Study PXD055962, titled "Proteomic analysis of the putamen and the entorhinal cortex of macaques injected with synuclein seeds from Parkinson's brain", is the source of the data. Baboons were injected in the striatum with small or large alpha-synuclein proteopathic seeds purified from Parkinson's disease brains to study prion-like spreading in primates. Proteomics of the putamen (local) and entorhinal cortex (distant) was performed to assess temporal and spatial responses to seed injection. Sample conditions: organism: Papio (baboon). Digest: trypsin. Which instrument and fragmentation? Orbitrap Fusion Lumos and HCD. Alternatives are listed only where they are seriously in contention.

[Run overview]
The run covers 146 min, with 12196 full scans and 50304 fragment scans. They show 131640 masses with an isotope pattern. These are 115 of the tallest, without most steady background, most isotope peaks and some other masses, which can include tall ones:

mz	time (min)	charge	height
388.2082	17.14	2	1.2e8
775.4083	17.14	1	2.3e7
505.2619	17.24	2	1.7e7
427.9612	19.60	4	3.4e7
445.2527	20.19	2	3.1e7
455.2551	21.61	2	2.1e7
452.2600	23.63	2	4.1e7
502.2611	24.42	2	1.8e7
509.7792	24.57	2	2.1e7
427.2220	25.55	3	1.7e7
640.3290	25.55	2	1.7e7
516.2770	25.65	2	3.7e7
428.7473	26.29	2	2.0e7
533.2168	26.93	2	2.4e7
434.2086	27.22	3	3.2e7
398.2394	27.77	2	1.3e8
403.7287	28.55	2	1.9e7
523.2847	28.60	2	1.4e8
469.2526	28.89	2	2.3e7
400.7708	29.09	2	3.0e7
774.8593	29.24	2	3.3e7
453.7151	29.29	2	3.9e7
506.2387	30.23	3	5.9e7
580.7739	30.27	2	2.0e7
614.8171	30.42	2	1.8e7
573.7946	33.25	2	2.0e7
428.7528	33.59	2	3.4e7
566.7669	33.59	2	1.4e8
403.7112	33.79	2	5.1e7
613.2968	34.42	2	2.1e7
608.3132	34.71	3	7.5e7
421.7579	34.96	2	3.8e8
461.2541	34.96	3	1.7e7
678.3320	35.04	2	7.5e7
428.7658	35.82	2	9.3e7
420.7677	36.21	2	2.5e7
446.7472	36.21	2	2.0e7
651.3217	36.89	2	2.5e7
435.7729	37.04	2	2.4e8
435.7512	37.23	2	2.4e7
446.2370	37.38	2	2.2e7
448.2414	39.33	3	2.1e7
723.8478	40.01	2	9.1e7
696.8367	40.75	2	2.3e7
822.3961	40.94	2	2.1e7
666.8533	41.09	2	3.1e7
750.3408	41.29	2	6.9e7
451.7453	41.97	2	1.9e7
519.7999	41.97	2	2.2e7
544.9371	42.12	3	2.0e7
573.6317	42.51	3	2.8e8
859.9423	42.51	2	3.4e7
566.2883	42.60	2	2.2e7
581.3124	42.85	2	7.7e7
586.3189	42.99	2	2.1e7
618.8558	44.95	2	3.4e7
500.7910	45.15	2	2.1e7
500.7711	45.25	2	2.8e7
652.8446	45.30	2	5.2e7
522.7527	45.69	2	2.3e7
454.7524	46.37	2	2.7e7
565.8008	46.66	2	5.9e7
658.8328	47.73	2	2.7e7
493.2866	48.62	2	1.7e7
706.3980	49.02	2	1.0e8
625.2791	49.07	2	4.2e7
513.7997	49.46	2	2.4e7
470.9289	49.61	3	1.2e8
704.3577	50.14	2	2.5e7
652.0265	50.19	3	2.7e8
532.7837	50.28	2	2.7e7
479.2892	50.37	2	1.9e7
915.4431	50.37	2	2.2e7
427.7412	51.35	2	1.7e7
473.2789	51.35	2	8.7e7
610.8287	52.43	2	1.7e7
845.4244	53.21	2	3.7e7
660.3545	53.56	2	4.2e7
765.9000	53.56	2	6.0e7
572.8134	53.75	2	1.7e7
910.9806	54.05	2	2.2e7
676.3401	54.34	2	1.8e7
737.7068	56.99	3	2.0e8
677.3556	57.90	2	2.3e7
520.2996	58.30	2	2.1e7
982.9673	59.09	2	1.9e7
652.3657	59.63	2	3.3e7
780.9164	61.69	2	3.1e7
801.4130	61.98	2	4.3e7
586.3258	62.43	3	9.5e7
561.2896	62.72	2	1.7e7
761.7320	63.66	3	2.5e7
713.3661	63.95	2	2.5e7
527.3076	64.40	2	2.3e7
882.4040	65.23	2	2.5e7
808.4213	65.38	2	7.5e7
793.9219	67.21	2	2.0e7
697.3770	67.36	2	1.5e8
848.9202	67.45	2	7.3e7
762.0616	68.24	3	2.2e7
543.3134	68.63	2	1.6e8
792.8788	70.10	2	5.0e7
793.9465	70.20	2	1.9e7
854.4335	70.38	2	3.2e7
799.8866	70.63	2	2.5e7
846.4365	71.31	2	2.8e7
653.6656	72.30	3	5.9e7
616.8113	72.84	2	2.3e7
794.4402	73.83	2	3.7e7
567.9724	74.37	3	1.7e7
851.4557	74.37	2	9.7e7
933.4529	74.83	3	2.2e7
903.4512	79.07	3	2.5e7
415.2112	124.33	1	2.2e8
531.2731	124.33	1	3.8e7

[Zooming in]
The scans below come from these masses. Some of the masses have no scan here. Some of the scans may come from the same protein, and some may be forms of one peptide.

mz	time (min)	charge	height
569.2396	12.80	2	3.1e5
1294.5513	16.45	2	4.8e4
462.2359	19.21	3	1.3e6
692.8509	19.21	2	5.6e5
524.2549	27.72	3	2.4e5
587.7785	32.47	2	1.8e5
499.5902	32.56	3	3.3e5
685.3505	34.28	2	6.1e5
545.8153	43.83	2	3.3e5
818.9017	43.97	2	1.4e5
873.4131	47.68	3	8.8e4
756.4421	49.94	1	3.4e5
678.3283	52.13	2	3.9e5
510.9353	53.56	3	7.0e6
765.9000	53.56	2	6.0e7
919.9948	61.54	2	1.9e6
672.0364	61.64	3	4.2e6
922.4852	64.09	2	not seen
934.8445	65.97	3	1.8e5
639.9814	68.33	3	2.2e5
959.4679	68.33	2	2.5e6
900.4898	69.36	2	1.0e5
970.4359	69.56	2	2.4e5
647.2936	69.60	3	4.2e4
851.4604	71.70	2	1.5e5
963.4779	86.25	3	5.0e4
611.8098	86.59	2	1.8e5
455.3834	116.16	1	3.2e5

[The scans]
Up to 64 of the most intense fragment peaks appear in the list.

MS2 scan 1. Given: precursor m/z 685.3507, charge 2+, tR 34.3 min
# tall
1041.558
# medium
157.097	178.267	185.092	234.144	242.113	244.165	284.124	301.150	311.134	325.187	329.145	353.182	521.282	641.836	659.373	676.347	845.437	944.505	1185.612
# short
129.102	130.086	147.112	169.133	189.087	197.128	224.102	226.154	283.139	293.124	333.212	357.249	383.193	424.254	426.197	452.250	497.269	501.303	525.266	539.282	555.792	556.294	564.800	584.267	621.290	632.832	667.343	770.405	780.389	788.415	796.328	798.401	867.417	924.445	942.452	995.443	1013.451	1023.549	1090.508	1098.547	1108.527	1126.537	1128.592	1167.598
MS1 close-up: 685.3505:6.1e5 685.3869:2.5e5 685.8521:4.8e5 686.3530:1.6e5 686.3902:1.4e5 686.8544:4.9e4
Putative IDs: {"SPGSPVGEGTGSLPK": "secure"}
Protein: Alpha-adducin (ADD1, A0A096NZ36, Papio anubis)
Fragment annotation: 129.10 is y1-H2O | 130.09 is y1-NH3 | 147.11 is y1 | 157.10 is a2 | 169.13 is internal PV-CO | 185.09 is b2 | 197.13 is internal PV | 224.10 is b3-H2O | 226.15 is y2-H2O | 242.11 is b3 | 244.17 is y2 | 301.15 is a4 | 311.13 is b4-H2O | 329.15 is b4 | 357.25 is y3 | 383.19 is internal PVGE | 426.20 is b5 | 497.27 is a6 | 501.30 is y5 | 521.28 is y11(2+) | 525.27 is b6 | 555.79 is y12-H2O(2+) | 556.29 is y12-H2O(2+) 13C | 564.80 is y12(2+) | 632.83 is y14-H2O(2+) | 641.84 is y14(2+) | 659.37 is y7 | 676.35 is parent-H2O(2+) | 770.41 is y8-H2O | 788.42 is y8 | 845.44 is y9 | 944.51 is y10 | 995.44 is b12-H2O | 1013.45 is b12 | 1023.55 is y11-H2O | 1041.56 is y11 | 1098.55 is a13 | 1108.53 is b13-H2O | 1126.54 is b13 | 1128.59 is y12 | 1167.60 is y13-H2O | 1185.61 is y13

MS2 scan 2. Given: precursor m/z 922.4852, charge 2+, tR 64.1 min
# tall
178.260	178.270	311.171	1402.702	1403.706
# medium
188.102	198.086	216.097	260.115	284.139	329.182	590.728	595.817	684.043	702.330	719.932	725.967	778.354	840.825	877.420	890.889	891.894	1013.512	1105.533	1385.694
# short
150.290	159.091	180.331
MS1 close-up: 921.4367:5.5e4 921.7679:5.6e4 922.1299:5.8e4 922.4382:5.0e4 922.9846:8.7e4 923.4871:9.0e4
Putative IDs: {"NTILPTVDLVSQETGEK": "probable"}
Protein: non-specific serine/threonine protein kinase (SLK, A0A096P6H9, Papio anubis)
Fragment annotation: 188.10 is a2 | 198.09 is b2-H2O | 216.10 is b2 | 311.17 is b3-H2O | 329.18 is b3 | 778.35 is y7 | 877.42 is y8 | 1105.53 is y10 | 1402.70 is y13 | 1403.71 is y13 13C

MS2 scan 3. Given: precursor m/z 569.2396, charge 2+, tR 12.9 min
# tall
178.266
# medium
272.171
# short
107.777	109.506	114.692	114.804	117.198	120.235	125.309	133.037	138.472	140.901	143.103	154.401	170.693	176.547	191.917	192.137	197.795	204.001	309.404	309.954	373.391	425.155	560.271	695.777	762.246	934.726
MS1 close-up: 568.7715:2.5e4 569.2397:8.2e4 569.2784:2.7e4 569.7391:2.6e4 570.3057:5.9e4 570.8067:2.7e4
Putative IDs: unidentified

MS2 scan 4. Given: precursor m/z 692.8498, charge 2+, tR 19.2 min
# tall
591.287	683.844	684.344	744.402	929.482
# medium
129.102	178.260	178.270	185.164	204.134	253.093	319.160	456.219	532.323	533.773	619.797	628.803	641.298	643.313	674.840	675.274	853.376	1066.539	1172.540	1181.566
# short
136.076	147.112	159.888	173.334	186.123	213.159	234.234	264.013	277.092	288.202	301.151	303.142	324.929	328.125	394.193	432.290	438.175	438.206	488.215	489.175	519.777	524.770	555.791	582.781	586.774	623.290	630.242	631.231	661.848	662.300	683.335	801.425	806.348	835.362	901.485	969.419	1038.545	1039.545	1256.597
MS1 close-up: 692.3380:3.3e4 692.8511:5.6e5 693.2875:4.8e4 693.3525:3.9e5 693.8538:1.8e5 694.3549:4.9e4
Putative IDs: {"VLYRPDGQHDGK": "secure"}
Protein: Contactin-1 (CNTN1, A0A096MQ08, Papio anubis)
Fragment annotation: 129.10 is y1-H2O | 136.08 is Imm-Y | 147.11 is y1 | 185.16 is a2 | 186.12 is y2-H2O | 204.13 is y2 | 213.16 is b2 | 253.09 is internal HD | 301.15 is y3-H2O | 319.16 is y3 | 438.18 is internal DGQH | 438.21 is y4-H2O | 456.22 is y4 | 524.77 is b9-H2O(2+) | 532.32 is b4 | 533.77 is b9(2+) | 586.77 is y10(2+) | 591.29 is b10(2+) | 619.80 is b11(2+) | 623.29 is y6-H2O | 641.30 is y6 | 643.31 is y11(2+) | 683.84 is parent-H2O(2+) | 684.34 is parent-H2O(2+) 13C | 744.40 is b6 | 801.43 is b7 | 835.36 is y8-H2O | 853.38 is y8 | 901.49 is a8 | 929.48 is b8 | 1038.55 is a9 | 1066.54 is b9 | 1172.54 is y10 | 1181.57 is b10

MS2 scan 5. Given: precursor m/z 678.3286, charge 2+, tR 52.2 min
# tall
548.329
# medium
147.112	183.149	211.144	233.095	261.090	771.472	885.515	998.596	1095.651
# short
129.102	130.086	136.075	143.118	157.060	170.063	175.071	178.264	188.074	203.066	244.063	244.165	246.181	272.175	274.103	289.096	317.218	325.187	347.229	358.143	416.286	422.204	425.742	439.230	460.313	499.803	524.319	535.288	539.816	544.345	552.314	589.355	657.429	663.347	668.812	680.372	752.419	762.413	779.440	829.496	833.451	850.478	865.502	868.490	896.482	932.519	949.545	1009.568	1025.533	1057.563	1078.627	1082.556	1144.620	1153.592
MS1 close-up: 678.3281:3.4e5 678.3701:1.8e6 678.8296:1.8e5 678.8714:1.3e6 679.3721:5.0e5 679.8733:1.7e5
Putative IDs: {"SDAGC[Carbamidomethyl]LYELTVK": "probable"}
Protein: F-box protein 2 (FBXO2, A0A096MNX2, Papio anubis)
Fragment annotation: 129.10 is y1-H2O | 130.09 is y1-NH3 | 136.08 is Imm-Y | 147.11 is y1 | 175.07 is a2 | 203.07 is b2 | 246.18 is y2 | 274.10 is b3 | 347.23 is y3 | 460.31 is y4 | 589.36 is y5 | 752.42 is y6 | 865.50 is y7 | 1025.53 is y8 | 1082.56 is y9 | 1153.59 is y10
Apparently also in the isolation window: MEPLNNLQVAVK (2+, m/z 678.37): 261.09 is b2 | 317.22 is y3 | 358.14 is b3 | 416.29 is y4 | 544.35 is y5 | 657.43 is y6 | 771.47 is y7 | 885.52 is y8 | 998.60 is y9 | 1095.65 is y10

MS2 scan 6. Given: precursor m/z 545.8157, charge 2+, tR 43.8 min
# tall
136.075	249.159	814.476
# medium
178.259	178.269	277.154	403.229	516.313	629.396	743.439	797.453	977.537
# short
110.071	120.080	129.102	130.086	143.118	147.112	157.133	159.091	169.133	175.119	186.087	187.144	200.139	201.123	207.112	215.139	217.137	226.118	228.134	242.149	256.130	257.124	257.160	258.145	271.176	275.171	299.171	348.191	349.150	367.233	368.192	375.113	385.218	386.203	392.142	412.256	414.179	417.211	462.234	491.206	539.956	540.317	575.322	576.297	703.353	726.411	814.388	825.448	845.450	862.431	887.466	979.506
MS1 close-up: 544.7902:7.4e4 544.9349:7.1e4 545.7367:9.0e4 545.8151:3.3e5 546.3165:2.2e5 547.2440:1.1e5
Putative IDs: {"LYANILQQK": "secure"}
Protein: AP-3 complex subunit delta (AP3D1, A0A0A0MVH6, Papio anubis)
Fragment annotation: 129.10 is y1-H2O | 130.09 is y1-NH3 | 136.08 is Imm-Y | 147.11 is y1 | 186.09 is internal AN | 200.14 is internal NI-CO | 228.13 is internal NI | 242.15 is internal LQ | 249.16 is a2 | 257.12 is internal QQ | 257.16 is y2-H2O | 258.15 is y2-NH3 | 275.17 is y2 | 277.15 is b2 | 299.17 is internal ANI | 348.19 is b3 | 349.15 is internal YAN | 385.22 is y3-H2O | 386.20 is y3-NH3 | 403.23 is y3 | 412.26 is internal ANIL | 462.23 is b4 | 516.31 is y4 | 575.32 is b5 | 629.40 is y5 | 726.41 is y6-NH3 | 743.44 is y6 | 797.45 is y7-NH3 | 814.48 is y7 | 977.54 is y8

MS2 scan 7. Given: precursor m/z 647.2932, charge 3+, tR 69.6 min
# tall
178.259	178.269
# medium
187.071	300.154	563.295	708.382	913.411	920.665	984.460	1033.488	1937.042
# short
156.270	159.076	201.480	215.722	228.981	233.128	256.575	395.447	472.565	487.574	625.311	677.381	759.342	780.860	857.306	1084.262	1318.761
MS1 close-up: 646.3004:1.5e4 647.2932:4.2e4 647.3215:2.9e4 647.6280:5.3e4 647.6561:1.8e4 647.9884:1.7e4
Putative IDs: {"DAGIYYC[Carbamidomethyl]LASNSYGMVR": "probable"}
Protein: Contactin-1 (CNTN1, A0A096MQ08, Papio anubis)
Fragment annotation: 159.08 is a2 | 187.07 is b2 | 625.31 is y5 | 913.41 is y8 | 984.46 is y9

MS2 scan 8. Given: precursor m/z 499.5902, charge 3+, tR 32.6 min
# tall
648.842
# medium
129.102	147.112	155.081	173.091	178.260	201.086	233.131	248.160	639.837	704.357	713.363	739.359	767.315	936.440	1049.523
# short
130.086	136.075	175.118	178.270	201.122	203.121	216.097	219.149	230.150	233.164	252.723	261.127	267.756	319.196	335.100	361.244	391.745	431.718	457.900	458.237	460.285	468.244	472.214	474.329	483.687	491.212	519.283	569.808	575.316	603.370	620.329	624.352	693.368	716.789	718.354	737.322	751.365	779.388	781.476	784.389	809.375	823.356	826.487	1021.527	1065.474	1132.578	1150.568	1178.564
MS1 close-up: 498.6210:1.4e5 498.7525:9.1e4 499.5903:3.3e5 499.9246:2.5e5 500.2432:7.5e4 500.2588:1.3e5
Putative IDs: {"AEGTTYRDELLTK": "secure"}
Protein: AP-3 complex subunit delta (AP3D1, A0A0A0MVH6, Papio anubis)
Fragment annotation: 129.10 is y1-H2O | 130.09 is y1-NH3 | 136.08 is Imm-Y | 147.11 is y1 | 173.09 is a2 | 201.09 is b2 | 230.15 is y2-H2O | 248.16 is y2 | 361.24 is y3 | 474.33 is y4 | 519.28 is y8(2+) | 569.81 is y9(2+) | 603.37 is y5 | 620.33 is y10(2+) | 639.84 is y11-H2O(2+) | 648.84 is y11(2+) | 704.36 is y12-H2O(2+) | 713.36 is y12(2+)

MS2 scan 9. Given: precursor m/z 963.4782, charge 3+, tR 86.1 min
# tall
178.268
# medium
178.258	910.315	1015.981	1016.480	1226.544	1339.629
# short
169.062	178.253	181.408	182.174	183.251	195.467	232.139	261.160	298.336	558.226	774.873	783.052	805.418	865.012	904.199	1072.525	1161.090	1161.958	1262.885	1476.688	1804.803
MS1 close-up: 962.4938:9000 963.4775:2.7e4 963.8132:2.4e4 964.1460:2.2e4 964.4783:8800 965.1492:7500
Putative IDs: {"LFENQLIGPESIAHIGDVMFTGTADGR": "probable"}
Protein: Adipocyte plasma membrane-associated protein (APMAP, A0A8I5NIL8, Papio anubis)
Fragment annotation: 232.14 is y2 | 261.16 is b2 | 1015.98 is y20(2+) | 1016.48 is y20(2+) 13C | 1072.53 is y21(2+) | 1226.54 is y12 | 1339.63 is y13 | 1476.69 is y14

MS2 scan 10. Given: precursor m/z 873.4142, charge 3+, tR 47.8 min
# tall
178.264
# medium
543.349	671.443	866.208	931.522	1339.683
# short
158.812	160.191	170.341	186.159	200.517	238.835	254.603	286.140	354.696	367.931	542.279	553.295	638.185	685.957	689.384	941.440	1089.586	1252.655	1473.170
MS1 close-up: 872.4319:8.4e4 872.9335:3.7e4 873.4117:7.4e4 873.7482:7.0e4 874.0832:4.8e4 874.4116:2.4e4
Putative IDs: {"IGDGEDDETEEGTGDISQVKPVLSK": "uncertain"}
Protein: C-Jun-amino-terminal kinase-interacting protein 3 (MAPK8IP3, A0A096NKW1, Papio anubis), if the peptide is right
Fragment annotation: 286.14 is b3 | 543.35 is y5 | 671.44 is y6

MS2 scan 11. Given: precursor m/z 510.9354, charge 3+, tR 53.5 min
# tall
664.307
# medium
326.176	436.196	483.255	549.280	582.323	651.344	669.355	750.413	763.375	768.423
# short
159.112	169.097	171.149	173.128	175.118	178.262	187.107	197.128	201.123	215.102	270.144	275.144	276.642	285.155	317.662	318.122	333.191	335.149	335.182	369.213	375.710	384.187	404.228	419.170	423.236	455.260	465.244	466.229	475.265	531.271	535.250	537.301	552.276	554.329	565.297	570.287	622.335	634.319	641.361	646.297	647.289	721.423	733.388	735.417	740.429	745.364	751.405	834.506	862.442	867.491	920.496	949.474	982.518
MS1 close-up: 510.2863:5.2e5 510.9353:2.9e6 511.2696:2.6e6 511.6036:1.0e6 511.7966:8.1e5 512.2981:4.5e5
Putative IDs: {"VPTANVSVVDLTC[Carbamidomethyl]R": "secure"}
Protein: Glyceraldehyde-3-phosphate dehydrogenase (A0A096NGN6, Papio anubis)
Fragment annotation: 159.11 is internal VS-CO | 169.10 is internal VS-H2O | 175.12 is y1 | 187.11 is internal VS | 197.13 is b2 | 215.10 is internal VD | 270.14 is internal PTA | 275.14 is y4(2+) | 318.12 is y2-NH3 | 335.15 is y2 | 369.21 is b4 | 384.19 is internal PTAN | 419.17 is y3-NH3 | 436.20 is y3 | 455.26 is a5 | 465.24 is b5-H2O | 466.23 is b5-NH3 | 483.26 is b5 | 531.27 is y4-H2O | 549.28 is y4 | 554.33 is a6 | 565.30 is b6-NH3 | 570.29 is internal PTANVS | 582.32 is b6 | 641.36 is a7 | 646.30 is y5-H2O | 651.34 is b7-H2O | 664.31 is y5 | 669.36 is b7 | 740.43 is a8 | 745.36 is y6-H2O | 750.41 is b8-H2O | 763.38 is y6 | 768.42 is b8 | 862.44 is y7 | 867.49 is b9 | 949.47 is y8 | 982.52 is b10
Apparently also in the isolation window: VGQLFAAWK (2+, m/z 510.29): 285.16 is b3 | 333.19 is y2 | 404.23 is y3 | 475.27 is y4 | 622.34 is y5 | 735.42 is y6 | 920.50 is y8

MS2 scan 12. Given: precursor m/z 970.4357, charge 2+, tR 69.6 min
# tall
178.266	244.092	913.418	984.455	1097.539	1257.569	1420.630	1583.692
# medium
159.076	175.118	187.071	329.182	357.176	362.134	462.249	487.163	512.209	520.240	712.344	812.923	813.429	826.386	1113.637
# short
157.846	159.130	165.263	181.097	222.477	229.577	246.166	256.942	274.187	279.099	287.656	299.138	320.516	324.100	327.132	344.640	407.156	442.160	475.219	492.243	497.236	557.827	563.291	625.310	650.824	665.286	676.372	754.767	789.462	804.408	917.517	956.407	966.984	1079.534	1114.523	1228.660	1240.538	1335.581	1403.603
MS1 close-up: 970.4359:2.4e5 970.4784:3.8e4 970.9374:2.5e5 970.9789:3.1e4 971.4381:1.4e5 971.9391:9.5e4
The same neutral mass as scan 7, in a different charge state and at about the same time. Recurring here: scan 7's b2, y5, y8 and y9.
Putative IDs: {"DAGIYYC[Carbamidomethyl]LASNSYGMVR": "secure"}
Protein: Contactin-1 (CNTN1, A0A096MQ08, Papio anubis)
Fragment annotation: 159.08 is a2 | 175.12 is y1 | 187.07 is b2 | 244.09 is b3 | 274.19 is y2 | 299.14 is internal YY-CO | 324.10 is internal YC[Carbamidomethyl] | 327.13 is internal YY | 329.18 is a4 | 357.18 is b4 | 462.25 is y4 | 487.16 is internal YYC[Carbamidomethyl] | 492.24 is a5 | 497.24 is internal GIYY | 520.24 is b5 | 625.31 is y5 | 665.29 is b6-H2O | 712.34 is y6 | 826.39 is y7 | 913.42 is y8 | 984.46 is y9 | 1079.53 is y10-H2O | 1097.54 is y10 | 1240.54 is y11-NH3 | 1257.57 is y11 | 1403.60 is y12-NH3 | 1420.63 is y12 | 1583.69 is y13
Apparently also in the isolation window: GEEPGGGQDPVQLLSGFPR (2+, m/z 970.48): 563.29 is y5 | 676.37 is y6 | 789.46 is y7 | 917.52 is y8 | 1113.64 is y10 | 1228.66 is y11

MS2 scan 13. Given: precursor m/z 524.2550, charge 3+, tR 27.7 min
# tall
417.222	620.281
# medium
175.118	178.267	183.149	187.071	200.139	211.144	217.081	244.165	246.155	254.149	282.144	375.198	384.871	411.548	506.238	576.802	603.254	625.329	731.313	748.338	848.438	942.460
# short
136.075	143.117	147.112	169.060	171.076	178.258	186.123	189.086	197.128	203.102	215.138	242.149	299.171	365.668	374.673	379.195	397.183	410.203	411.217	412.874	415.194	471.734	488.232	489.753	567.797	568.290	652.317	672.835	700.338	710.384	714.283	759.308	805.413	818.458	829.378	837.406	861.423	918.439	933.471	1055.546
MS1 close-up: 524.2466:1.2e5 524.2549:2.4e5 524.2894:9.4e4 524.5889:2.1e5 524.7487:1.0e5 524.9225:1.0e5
Putative IDs: unknown
Some peaks fit a peptide that may have been co-isolated: EGLQNMEAR (2+, m/z 524.25): 175.12 is y1 | 187.07 is b2 | 246.16 is y2 | 375.20 is y3 | 506.24 is y4 | 620.28 is y5 | 748.34 is y6 | 861.42 is y7

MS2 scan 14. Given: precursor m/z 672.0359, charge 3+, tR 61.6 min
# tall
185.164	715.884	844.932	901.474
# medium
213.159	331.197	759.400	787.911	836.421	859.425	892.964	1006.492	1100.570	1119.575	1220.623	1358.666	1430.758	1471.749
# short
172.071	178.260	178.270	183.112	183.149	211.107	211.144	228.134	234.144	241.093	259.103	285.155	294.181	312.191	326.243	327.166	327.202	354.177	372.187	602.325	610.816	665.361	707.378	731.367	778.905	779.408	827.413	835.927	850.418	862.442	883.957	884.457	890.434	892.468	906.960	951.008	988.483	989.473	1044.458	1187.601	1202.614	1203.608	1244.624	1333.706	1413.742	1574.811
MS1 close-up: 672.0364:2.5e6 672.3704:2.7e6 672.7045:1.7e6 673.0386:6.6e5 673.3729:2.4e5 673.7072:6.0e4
Putative IDs: {"LVINGSPITIFQERDPSK": "secure"}
Protein: Glyceraldehyde-3-phosphate dehydrogenase (A0A096NGN6, Papio anubis)
Fragment annotation: 172.07 is internal NG | 183.15 is internal PI-CO | 185.16 is a2 | 211.14 is internal PI | 213.16 is b2 | 228.13 is internal IN | 234.14 is y2 | 241.09 is internal NGS-H2O | 259.10 is internal NGS | 285.16 is internal ING | 294.18 is internal PIT-H2O | 312.19 is internal PIT | 326.24 is b3 | 327.20 is internal VIN | 331.20 is y3 | 372.19 is internal INGS | 602.33 is y5 | 610.82 is y10(2+) | 707.38 is y12-NH3(2+) | 715.88 is y12(2+) | 731.37 is y6 | 759.40 is y13(2+) | 778.91 is y14-H2O(2+) | 779.41 is y14-H2O(2+) 13C | 787.91 is y14(2+) | 835.93 is y15-H2O(2+) | 836.42 is y15-NH3(2+) | 844.93 is y15(2+) | 859.43 is y7 | 892.47 is y16-H2O(2+) | 892.96 is y16-NH3(2+) | 901.47 is y16(2+) | 951.01 is y17(2+) | 988.48 is y8-H2O | 989.47 is y8-NH3 | 1006.49 is y8 | 1119.58 is y9 | 1202.61 is y10-H2O | 1203.61 is y10-NH3 | 1220.62 is y10 | 1333.71 is y11 | 1413.74 is y12-NH3 | 1430.76 is y12 | 1574.81 is y14

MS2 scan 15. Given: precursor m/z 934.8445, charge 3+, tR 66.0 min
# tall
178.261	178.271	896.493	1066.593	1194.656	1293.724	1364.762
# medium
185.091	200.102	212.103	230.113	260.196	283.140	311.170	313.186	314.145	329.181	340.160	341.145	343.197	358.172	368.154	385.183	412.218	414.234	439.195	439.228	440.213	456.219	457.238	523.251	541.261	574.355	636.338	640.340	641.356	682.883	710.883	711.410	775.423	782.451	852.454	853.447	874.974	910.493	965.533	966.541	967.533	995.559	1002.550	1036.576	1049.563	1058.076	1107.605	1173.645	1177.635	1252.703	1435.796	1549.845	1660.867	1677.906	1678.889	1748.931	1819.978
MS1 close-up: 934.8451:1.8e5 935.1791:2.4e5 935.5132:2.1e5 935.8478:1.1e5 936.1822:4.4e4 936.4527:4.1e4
Putative IDs: {"QTAGVTLQAIAAQNAAVQAVNAHSNILK": "secure"}
Protein: MICOS complex subunit MIC60 (IMMT, A0A096NZY1, Papio anubis)
Fragment annotation: 200.10 is internal QA | 212.10 is b2-H2O | 230.11 is b2 | 260.20 is y2 | 283.14 is b3-H2O | 313.19 is internal LQA | 314.15 is internal AQN | 329.18 is internal TAGV | 340.16 is b4-H2O | 341.15 is b4-NH3 | 343.20 is internal TLQ | 358.17 is b4 | 385.18 is internal AAQN | 414.23 is internal TLQA | 439.23 is b5-H2O | 440.21 is b5-NH3 | 457.24 is b5 | 541.26 is b6-NH3 | 574.36 is y5 | 682.88 is y13(2+) | 711.41 is y6 | 775.42 is y15(2+) | 782.45 is y7 | 852.45 is b9-H2O | 853.45 is b9-NH3 | 874.97 is y17(2+) | 896.49 is y8 | 910.49 is y18(2+) | 965.53 is b10-H2O | 966.54 is b10-H2O 13C | 995.56 is y9 | 1002.55 is y20(2+) | 1036.58 is b11-H2O | 1049.56 is y10-NH3 | 1058.08 is y21-NH3(2+) | 1066.59 is y10 | 1107.61 is b12-H2O | 1173.65 is y23(2+) | 1177.64 is y11-NH3 | 1194.66 is y11 | 1293.72 is y12 | 1364.76 is y13 | 1435.80 is y14 | 1549.85 is y15 | 1660.87 is y16-NH3 | 1677.91 is y16 | 1748.93 is y17 | 1819.98 is y18

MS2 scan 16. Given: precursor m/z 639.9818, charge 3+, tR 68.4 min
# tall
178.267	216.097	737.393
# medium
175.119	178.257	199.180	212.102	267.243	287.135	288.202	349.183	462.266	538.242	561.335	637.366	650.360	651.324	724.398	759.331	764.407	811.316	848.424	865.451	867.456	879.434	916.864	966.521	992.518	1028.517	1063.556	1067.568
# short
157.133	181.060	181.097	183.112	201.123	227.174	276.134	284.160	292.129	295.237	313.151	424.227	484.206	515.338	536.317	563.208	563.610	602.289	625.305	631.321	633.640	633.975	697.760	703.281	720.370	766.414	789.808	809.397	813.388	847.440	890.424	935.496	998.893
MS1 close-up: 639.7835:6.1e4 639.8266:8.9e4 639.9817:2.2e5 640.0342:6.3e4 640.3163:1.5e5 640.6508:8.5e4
Putative IDs: {"FQDGDLTLYQSNTFLR": "secure"}
Protein: Glutathione S-transferase (GSTP1, A0A2I3M2F5, Papio anubis)
Fragment annotation: 175.12 is y1 | 276.13 is b2 | 288.20 is y2 | 424.23 is y7-H2O(2+) | 536.32 is y4 | 563.21 is b5 | 633.98 is parent-H2O(3+) | 650.36 is y5 | 720.37 is y6-NH3 | 737.39 is y6 | 759.33 is b7-H2O | 813.39 is y14-NH3(2+) | 847.44 is y7-H2O | 848.42 is y7-NH3 | 865.45 is y7 | 890.42 is b8 | 1028.52 is y8

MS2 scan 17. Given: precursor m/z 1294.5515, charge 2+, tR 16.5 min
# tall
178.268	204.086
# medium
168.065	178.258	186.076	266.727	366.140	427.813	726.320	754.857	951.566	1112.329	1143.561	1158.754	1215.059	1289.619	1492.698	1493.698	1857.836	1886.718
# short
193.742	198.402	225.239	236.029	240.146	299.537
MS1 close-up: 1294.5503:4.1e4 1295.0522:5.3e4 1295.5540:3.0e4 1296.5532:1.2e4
Putative IDs: no reliable match

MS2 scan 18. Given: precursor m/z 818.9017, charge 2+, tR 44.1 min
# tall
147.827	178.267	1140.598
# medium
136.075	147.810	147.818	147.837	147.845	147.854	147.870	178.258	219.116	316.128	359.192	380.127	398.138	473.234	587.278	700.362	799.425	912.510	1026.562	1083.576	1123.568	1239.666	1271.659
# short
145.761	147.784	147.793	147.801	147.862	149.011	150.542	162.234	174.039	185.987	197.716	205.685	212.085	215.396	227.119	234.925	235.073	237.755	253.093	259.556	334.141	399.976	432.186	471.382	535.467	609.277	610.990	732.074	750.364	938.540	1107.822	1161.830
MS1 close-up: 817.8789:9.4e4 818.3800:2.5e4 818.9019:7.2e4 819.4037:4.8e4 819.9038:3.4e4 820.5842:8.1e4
Putative IDs: {"YSM[Oxidation]VGGNLVINNPDK": "secure"}
Protein: Contactin-1 (CNTN1, A0A096MQ08, Papio anubis)
Fragment annotation: 136.08 is Imm-Y | 235.07 is internal SM[Oxidation] | 334.14 is b3-CH4SO | 359.19 is y3 | 380.13 is b3-H2O | 398.14 is b3 | 473.23 is y4 | 587.28 is y5 | 700.36 is y6 | 799.43 is y7 | 912.51 is y8 | 1026.56 is y9 | 1083.58 is y10 | 1123.57 is y11-NH3 | 1140.60 is y11 | 1239.67 is y12

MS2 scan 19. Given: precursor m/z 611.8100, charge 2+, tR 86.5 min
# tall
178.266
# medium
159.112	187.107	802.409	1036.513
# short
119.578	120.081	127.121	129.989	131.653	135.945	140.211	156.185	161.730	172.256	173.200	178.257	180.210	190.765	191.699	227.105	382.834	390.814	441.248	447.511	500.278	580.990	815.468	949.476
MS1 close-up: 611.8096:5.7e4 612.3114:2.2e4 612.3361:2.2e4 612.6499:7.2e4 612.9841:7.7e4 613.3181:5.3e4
Putative IDs: {"SVSFFDVFFK": "probable"}
Protein: NADH dehydrogenase [ubiquinone] 1 beta subcomplex subunit 3 (NDUFB3, A0A2I3LXH2, Papio anubis)
Fragment annotation: 120.08 is Imm-F | 159.11 is a2 | 187.11 is b2 | 441.25 is y3 | 802.41 is y6 | 949.48 is y7 | 1036.51 is y8

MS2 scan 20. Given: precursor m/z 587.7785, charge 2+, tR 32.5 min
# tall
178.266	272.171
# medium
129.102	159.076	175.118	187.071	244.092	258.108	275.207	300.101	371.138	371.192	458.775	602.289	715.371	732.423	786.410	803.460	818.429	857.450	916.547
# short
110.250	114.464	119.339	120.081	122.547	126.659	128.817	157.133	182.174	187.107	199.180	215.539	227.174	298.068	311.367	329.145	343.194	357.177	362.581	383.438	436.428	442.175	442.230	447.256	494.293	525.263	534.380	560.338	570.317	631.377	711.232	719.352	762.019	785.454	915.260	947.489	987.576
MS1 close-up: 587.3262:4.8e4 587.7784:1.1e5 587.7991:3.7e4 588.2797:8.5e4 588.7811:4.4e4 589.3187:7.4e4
Putative IDs: {"EGMAALQSDPR": "secure"}
Protein: Very long-chain specific acyl-CoA dehydrogenase, mitochondrial (ACADVL, A0A096P2M9, Papio anubis)
Fragment annotation: 159.08 is a2 | 175.12 is y1 | 187.07 is b2 | 272.17 is y2 | 300.10 is b3-H2O | 371.14 is b4-H2O | 442.18 is b5-H2O | 602.29 is y5 | 715.37 is y6 | 786.41 is y7 | 857.45 is y8

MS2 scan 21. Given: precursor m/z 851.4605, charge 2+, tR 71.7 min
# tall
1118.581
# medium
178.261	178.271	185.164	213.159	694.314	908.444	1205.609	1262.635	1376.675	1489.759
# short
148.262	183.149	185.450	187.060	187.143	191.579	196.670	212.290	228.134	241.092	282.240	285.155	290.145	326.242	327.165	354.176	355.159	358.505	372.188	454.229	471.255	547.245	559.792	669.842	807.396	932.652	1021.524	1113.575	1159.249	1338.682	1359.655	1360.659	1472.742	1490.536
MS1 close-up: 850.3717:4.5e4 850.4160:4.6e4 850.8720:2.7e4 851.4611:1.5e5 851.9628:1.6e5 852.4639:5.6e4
Compared with scan 14, this peptide measures about 312.18 Da lighter. Recurring here: scan 14's b2 and b3. Moved by the same mass: scan 14's y5 to 290.15 (y2 here), y7 to 547.25 (y4 here), y8 to 694.31 (y5 here), y9 to 807.40 (y6 here), y10 to 908.44 (y7 here).
Putative IDs: {"LVINGSPITIFQERD": "secure"}
Protein: Glyceraldehyde-3-phosphate dehydrogenase (A0A096NGN6, Papio anubis)
Fragment annotation: 185.16 is a2 | 213.16 is b2 | 228.13 is internal IN | 285.16 is internal ING | 290.15 is y2 | 326.24 is b3 | 372.19 is internal INGS | 547.25 is y4 | 559.79 is y9(2+) | 694.31 is y5 | 807.40 is y6 | 908.44 is y7 | 1021.52 is y8 | 1118.58 is y9 | 1205.61 is y10 | 1262.64 is y11 | 1359.66 is y12-NH3 | 1360.66 is y12-NH3 13C | 1376.68 is y12 | 1472.74 is y13-NH3 | 1489.76 is y13

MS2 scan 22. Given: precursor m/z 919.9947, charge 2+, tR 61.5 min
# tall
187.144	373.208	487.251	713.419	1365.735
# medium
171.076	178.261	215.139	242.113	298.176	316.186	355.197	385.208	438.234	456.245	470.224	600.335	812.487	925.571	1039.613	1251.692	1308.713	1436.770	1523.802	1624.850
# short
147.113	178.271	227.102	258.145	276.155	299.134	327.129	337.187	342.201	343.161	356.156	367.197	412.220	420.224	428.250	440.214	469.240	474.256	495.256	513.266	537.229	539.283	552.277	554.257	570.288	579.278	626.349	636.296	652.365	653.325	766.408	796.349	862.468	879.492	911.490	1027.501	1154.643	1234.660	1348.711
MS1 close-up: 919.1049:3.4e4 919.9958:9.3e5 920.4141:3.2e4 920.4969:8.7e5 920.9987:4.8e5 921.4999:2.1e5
Putative IDs: {"TLTSAGGPDNLVLLNPEK": "secure"}
Protein: Alpha-adducin (ADD1, A0A096NZ36, Papio anubis)
Fragment annotation: 147.11 is y1 | 187.14 is a2 | 215.14 is b2 | 227.10 is internal PE | 258.15 is y2-H2O | 276.16 is y2 | 298.18 is b3-H2O | 316.19 is b3 | 327.13 is internal PDN | 343.16 is internal DNL | 355.20 is y3-H2O | 373.21 is y3 | 385.21 is b4-H2O | 440.21 is internal PDNL | 456.25 is b5-H2O | 469.24 is y4-H2O | 470.22 is y4-NH3 | 474.26 is b5 | 487.25 is y4 | 513.27 is b6-H2O | 539.28 is internal PDNLV | 570.29 is b7-H2O | 600.34 is y5 | 626.35 is y11(2+) | 652.37 is internal PDNLVL | 713.42 is y6 | 812.49 is y7 | 911.49 is parent-NH3(2+) | 925.57 is y8 | 1027.50 is b11 | 1039.61 is y9 | 1154.64 is y10 | 1234.66 is y11-NH3 | 1251.69 is y11 | 1308.71 is y12 | 1348.71 is y13-NH3 | 1365.74 is y13 | 1436.77 is y14 | 1523.80 is y15 | 1624.85 is y16

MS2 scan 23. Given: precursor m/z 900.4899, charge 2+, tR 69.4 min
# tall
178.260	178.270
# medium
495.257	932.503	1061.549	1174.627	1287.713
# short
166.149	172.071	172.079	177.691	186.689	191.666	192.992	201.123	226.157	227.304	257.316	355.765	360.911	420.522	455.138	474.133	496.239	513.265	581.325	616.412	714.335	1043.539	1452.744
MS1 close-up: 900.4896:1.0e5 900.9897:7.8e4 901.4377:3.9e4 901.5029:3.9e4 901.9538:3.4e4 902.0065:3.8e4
Putative IDs: {"EVGNLLLENSQLLETK": "probable"}
Protein: C-Jun-amino-terminal kinase-interacting protein 3 (MAPK8IP3, A0A096NKW1, Papio anubis)
Fragment annotation: 201.12 is a2 | 495.26 is b5-H2O | 496.24 is b5-NH3 | 513.27 is b5 | 932.50 is y8 | 1043.54 is y9-H2O | 1061.55 is y9 | 1174.63 is y10 | 1287.71 is y11

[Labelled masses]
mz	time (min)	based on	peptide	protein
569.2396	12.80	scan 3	unknown	-
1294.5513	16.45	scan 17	unknown	-
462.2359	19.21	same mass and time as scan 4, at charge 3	VLYRPDGQHDGK	CNTN1
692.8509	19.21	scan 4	VLYRPDGQHDGK	CNTN1
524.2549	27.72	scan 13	unknown	-
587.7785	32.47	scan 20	EGMAALQSDPR	ACADVL
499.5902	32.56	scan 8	AEGTTYRDELLTK	AP3D1
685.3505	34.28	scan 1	SPGSPVGEGTGSLPK	ADD1
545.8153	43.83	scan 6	LYANILQQK	AP3D1
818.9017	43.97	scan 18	YSM[Oxidation]VGGNLVINNPDK	CNTN1
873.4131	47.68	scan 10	IGDGEDDETEEGTGDISQVKPVLSK (uncertain)	MAPK8IP3, if the peptide is right
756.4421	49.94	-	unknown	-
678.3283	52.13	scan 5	SDAGC[Carbamidomethyl]LYELTVK	FBXO2
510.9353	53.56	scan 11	VPTANVSVVDLTC[Carbamidomethyl]R	Glyceraldehyde-3-phosphate dehydrogenase (A0A096NGN6)
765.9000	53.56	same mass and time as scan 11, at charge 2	VPTANVSVVDLTC[Carbamidomethyl]R	Glyceraldehyde-3-phosphate dehydrogenase (A0A096NGN6)
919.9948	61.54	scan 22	TLTSAGGPDNLVLLNPEK	ADD1
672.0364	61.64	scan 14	LVINGSPITIFQERDPSK	Glyceraldehyde-3-phosphate dehydrogenase (A0A096NGN6)
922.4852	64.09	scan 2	NTILPTVDLVSQETGEK	SLK
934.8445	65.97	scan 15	QTAGVTLQAIAAQNAAVQAVNAHSNILK	IMMT
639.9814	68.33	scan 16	FQDGDLTLYQSNTFLR	GSTP1
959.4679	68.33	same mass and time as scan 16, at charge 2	FQDGDLTLYQSNTFLR	GSTP1
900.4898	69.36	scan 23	EVGNLLLENSQLLETK	MAPK8IP3
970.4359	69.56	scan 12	DAGIYYC[Carbamidomethyl]LASNSYGMVR	CNTN1
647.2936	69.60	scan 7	DAGIYYC[Carbamidomethyl]LASNSYGMVR	CNTN1
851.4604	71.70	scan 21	LVINGSPITIFQERD	Glyceraldehyde-3-phosphate dehydrogenase (A0A096NGN6)
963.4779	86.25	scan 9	LFENQLIGPESIAHIGDVMFTGTADGR	APMAP
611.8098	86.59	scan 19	SVSFFDVFFK	NDUFB3
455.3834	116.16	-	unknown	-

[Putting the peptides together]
- Scans 1 and 22: 2 peptides of Alpha-adducin (ADD1, A0A096NZ36, Papio anubis). These scans cover residues 331-348 and 355-369 of its 768 residues.
- Scans 4, 7, 12 and 18: 3 peptides of Contactin-1 (CNTN1, A0A096MQ08, Papio anubis). These scans cover residues 125-139, 142-158 and 976-987 of its 1069 residues.
- Scans 6 and 8: 2 peptides of AP-3 complex subunit delta (AP3D1, A0A0A0MVH6, Papio anubis). These scans cover residues 387-399 and 529-537 of its 1213 residues.
- Scans 11, 14 and 21: 3 peptides of Glyceraldehyde-3-phosphate dehydrogenase (A0A096NGN6, Papio anubis). These scans cover residues 67-84 and 235-248 of its 335 residues.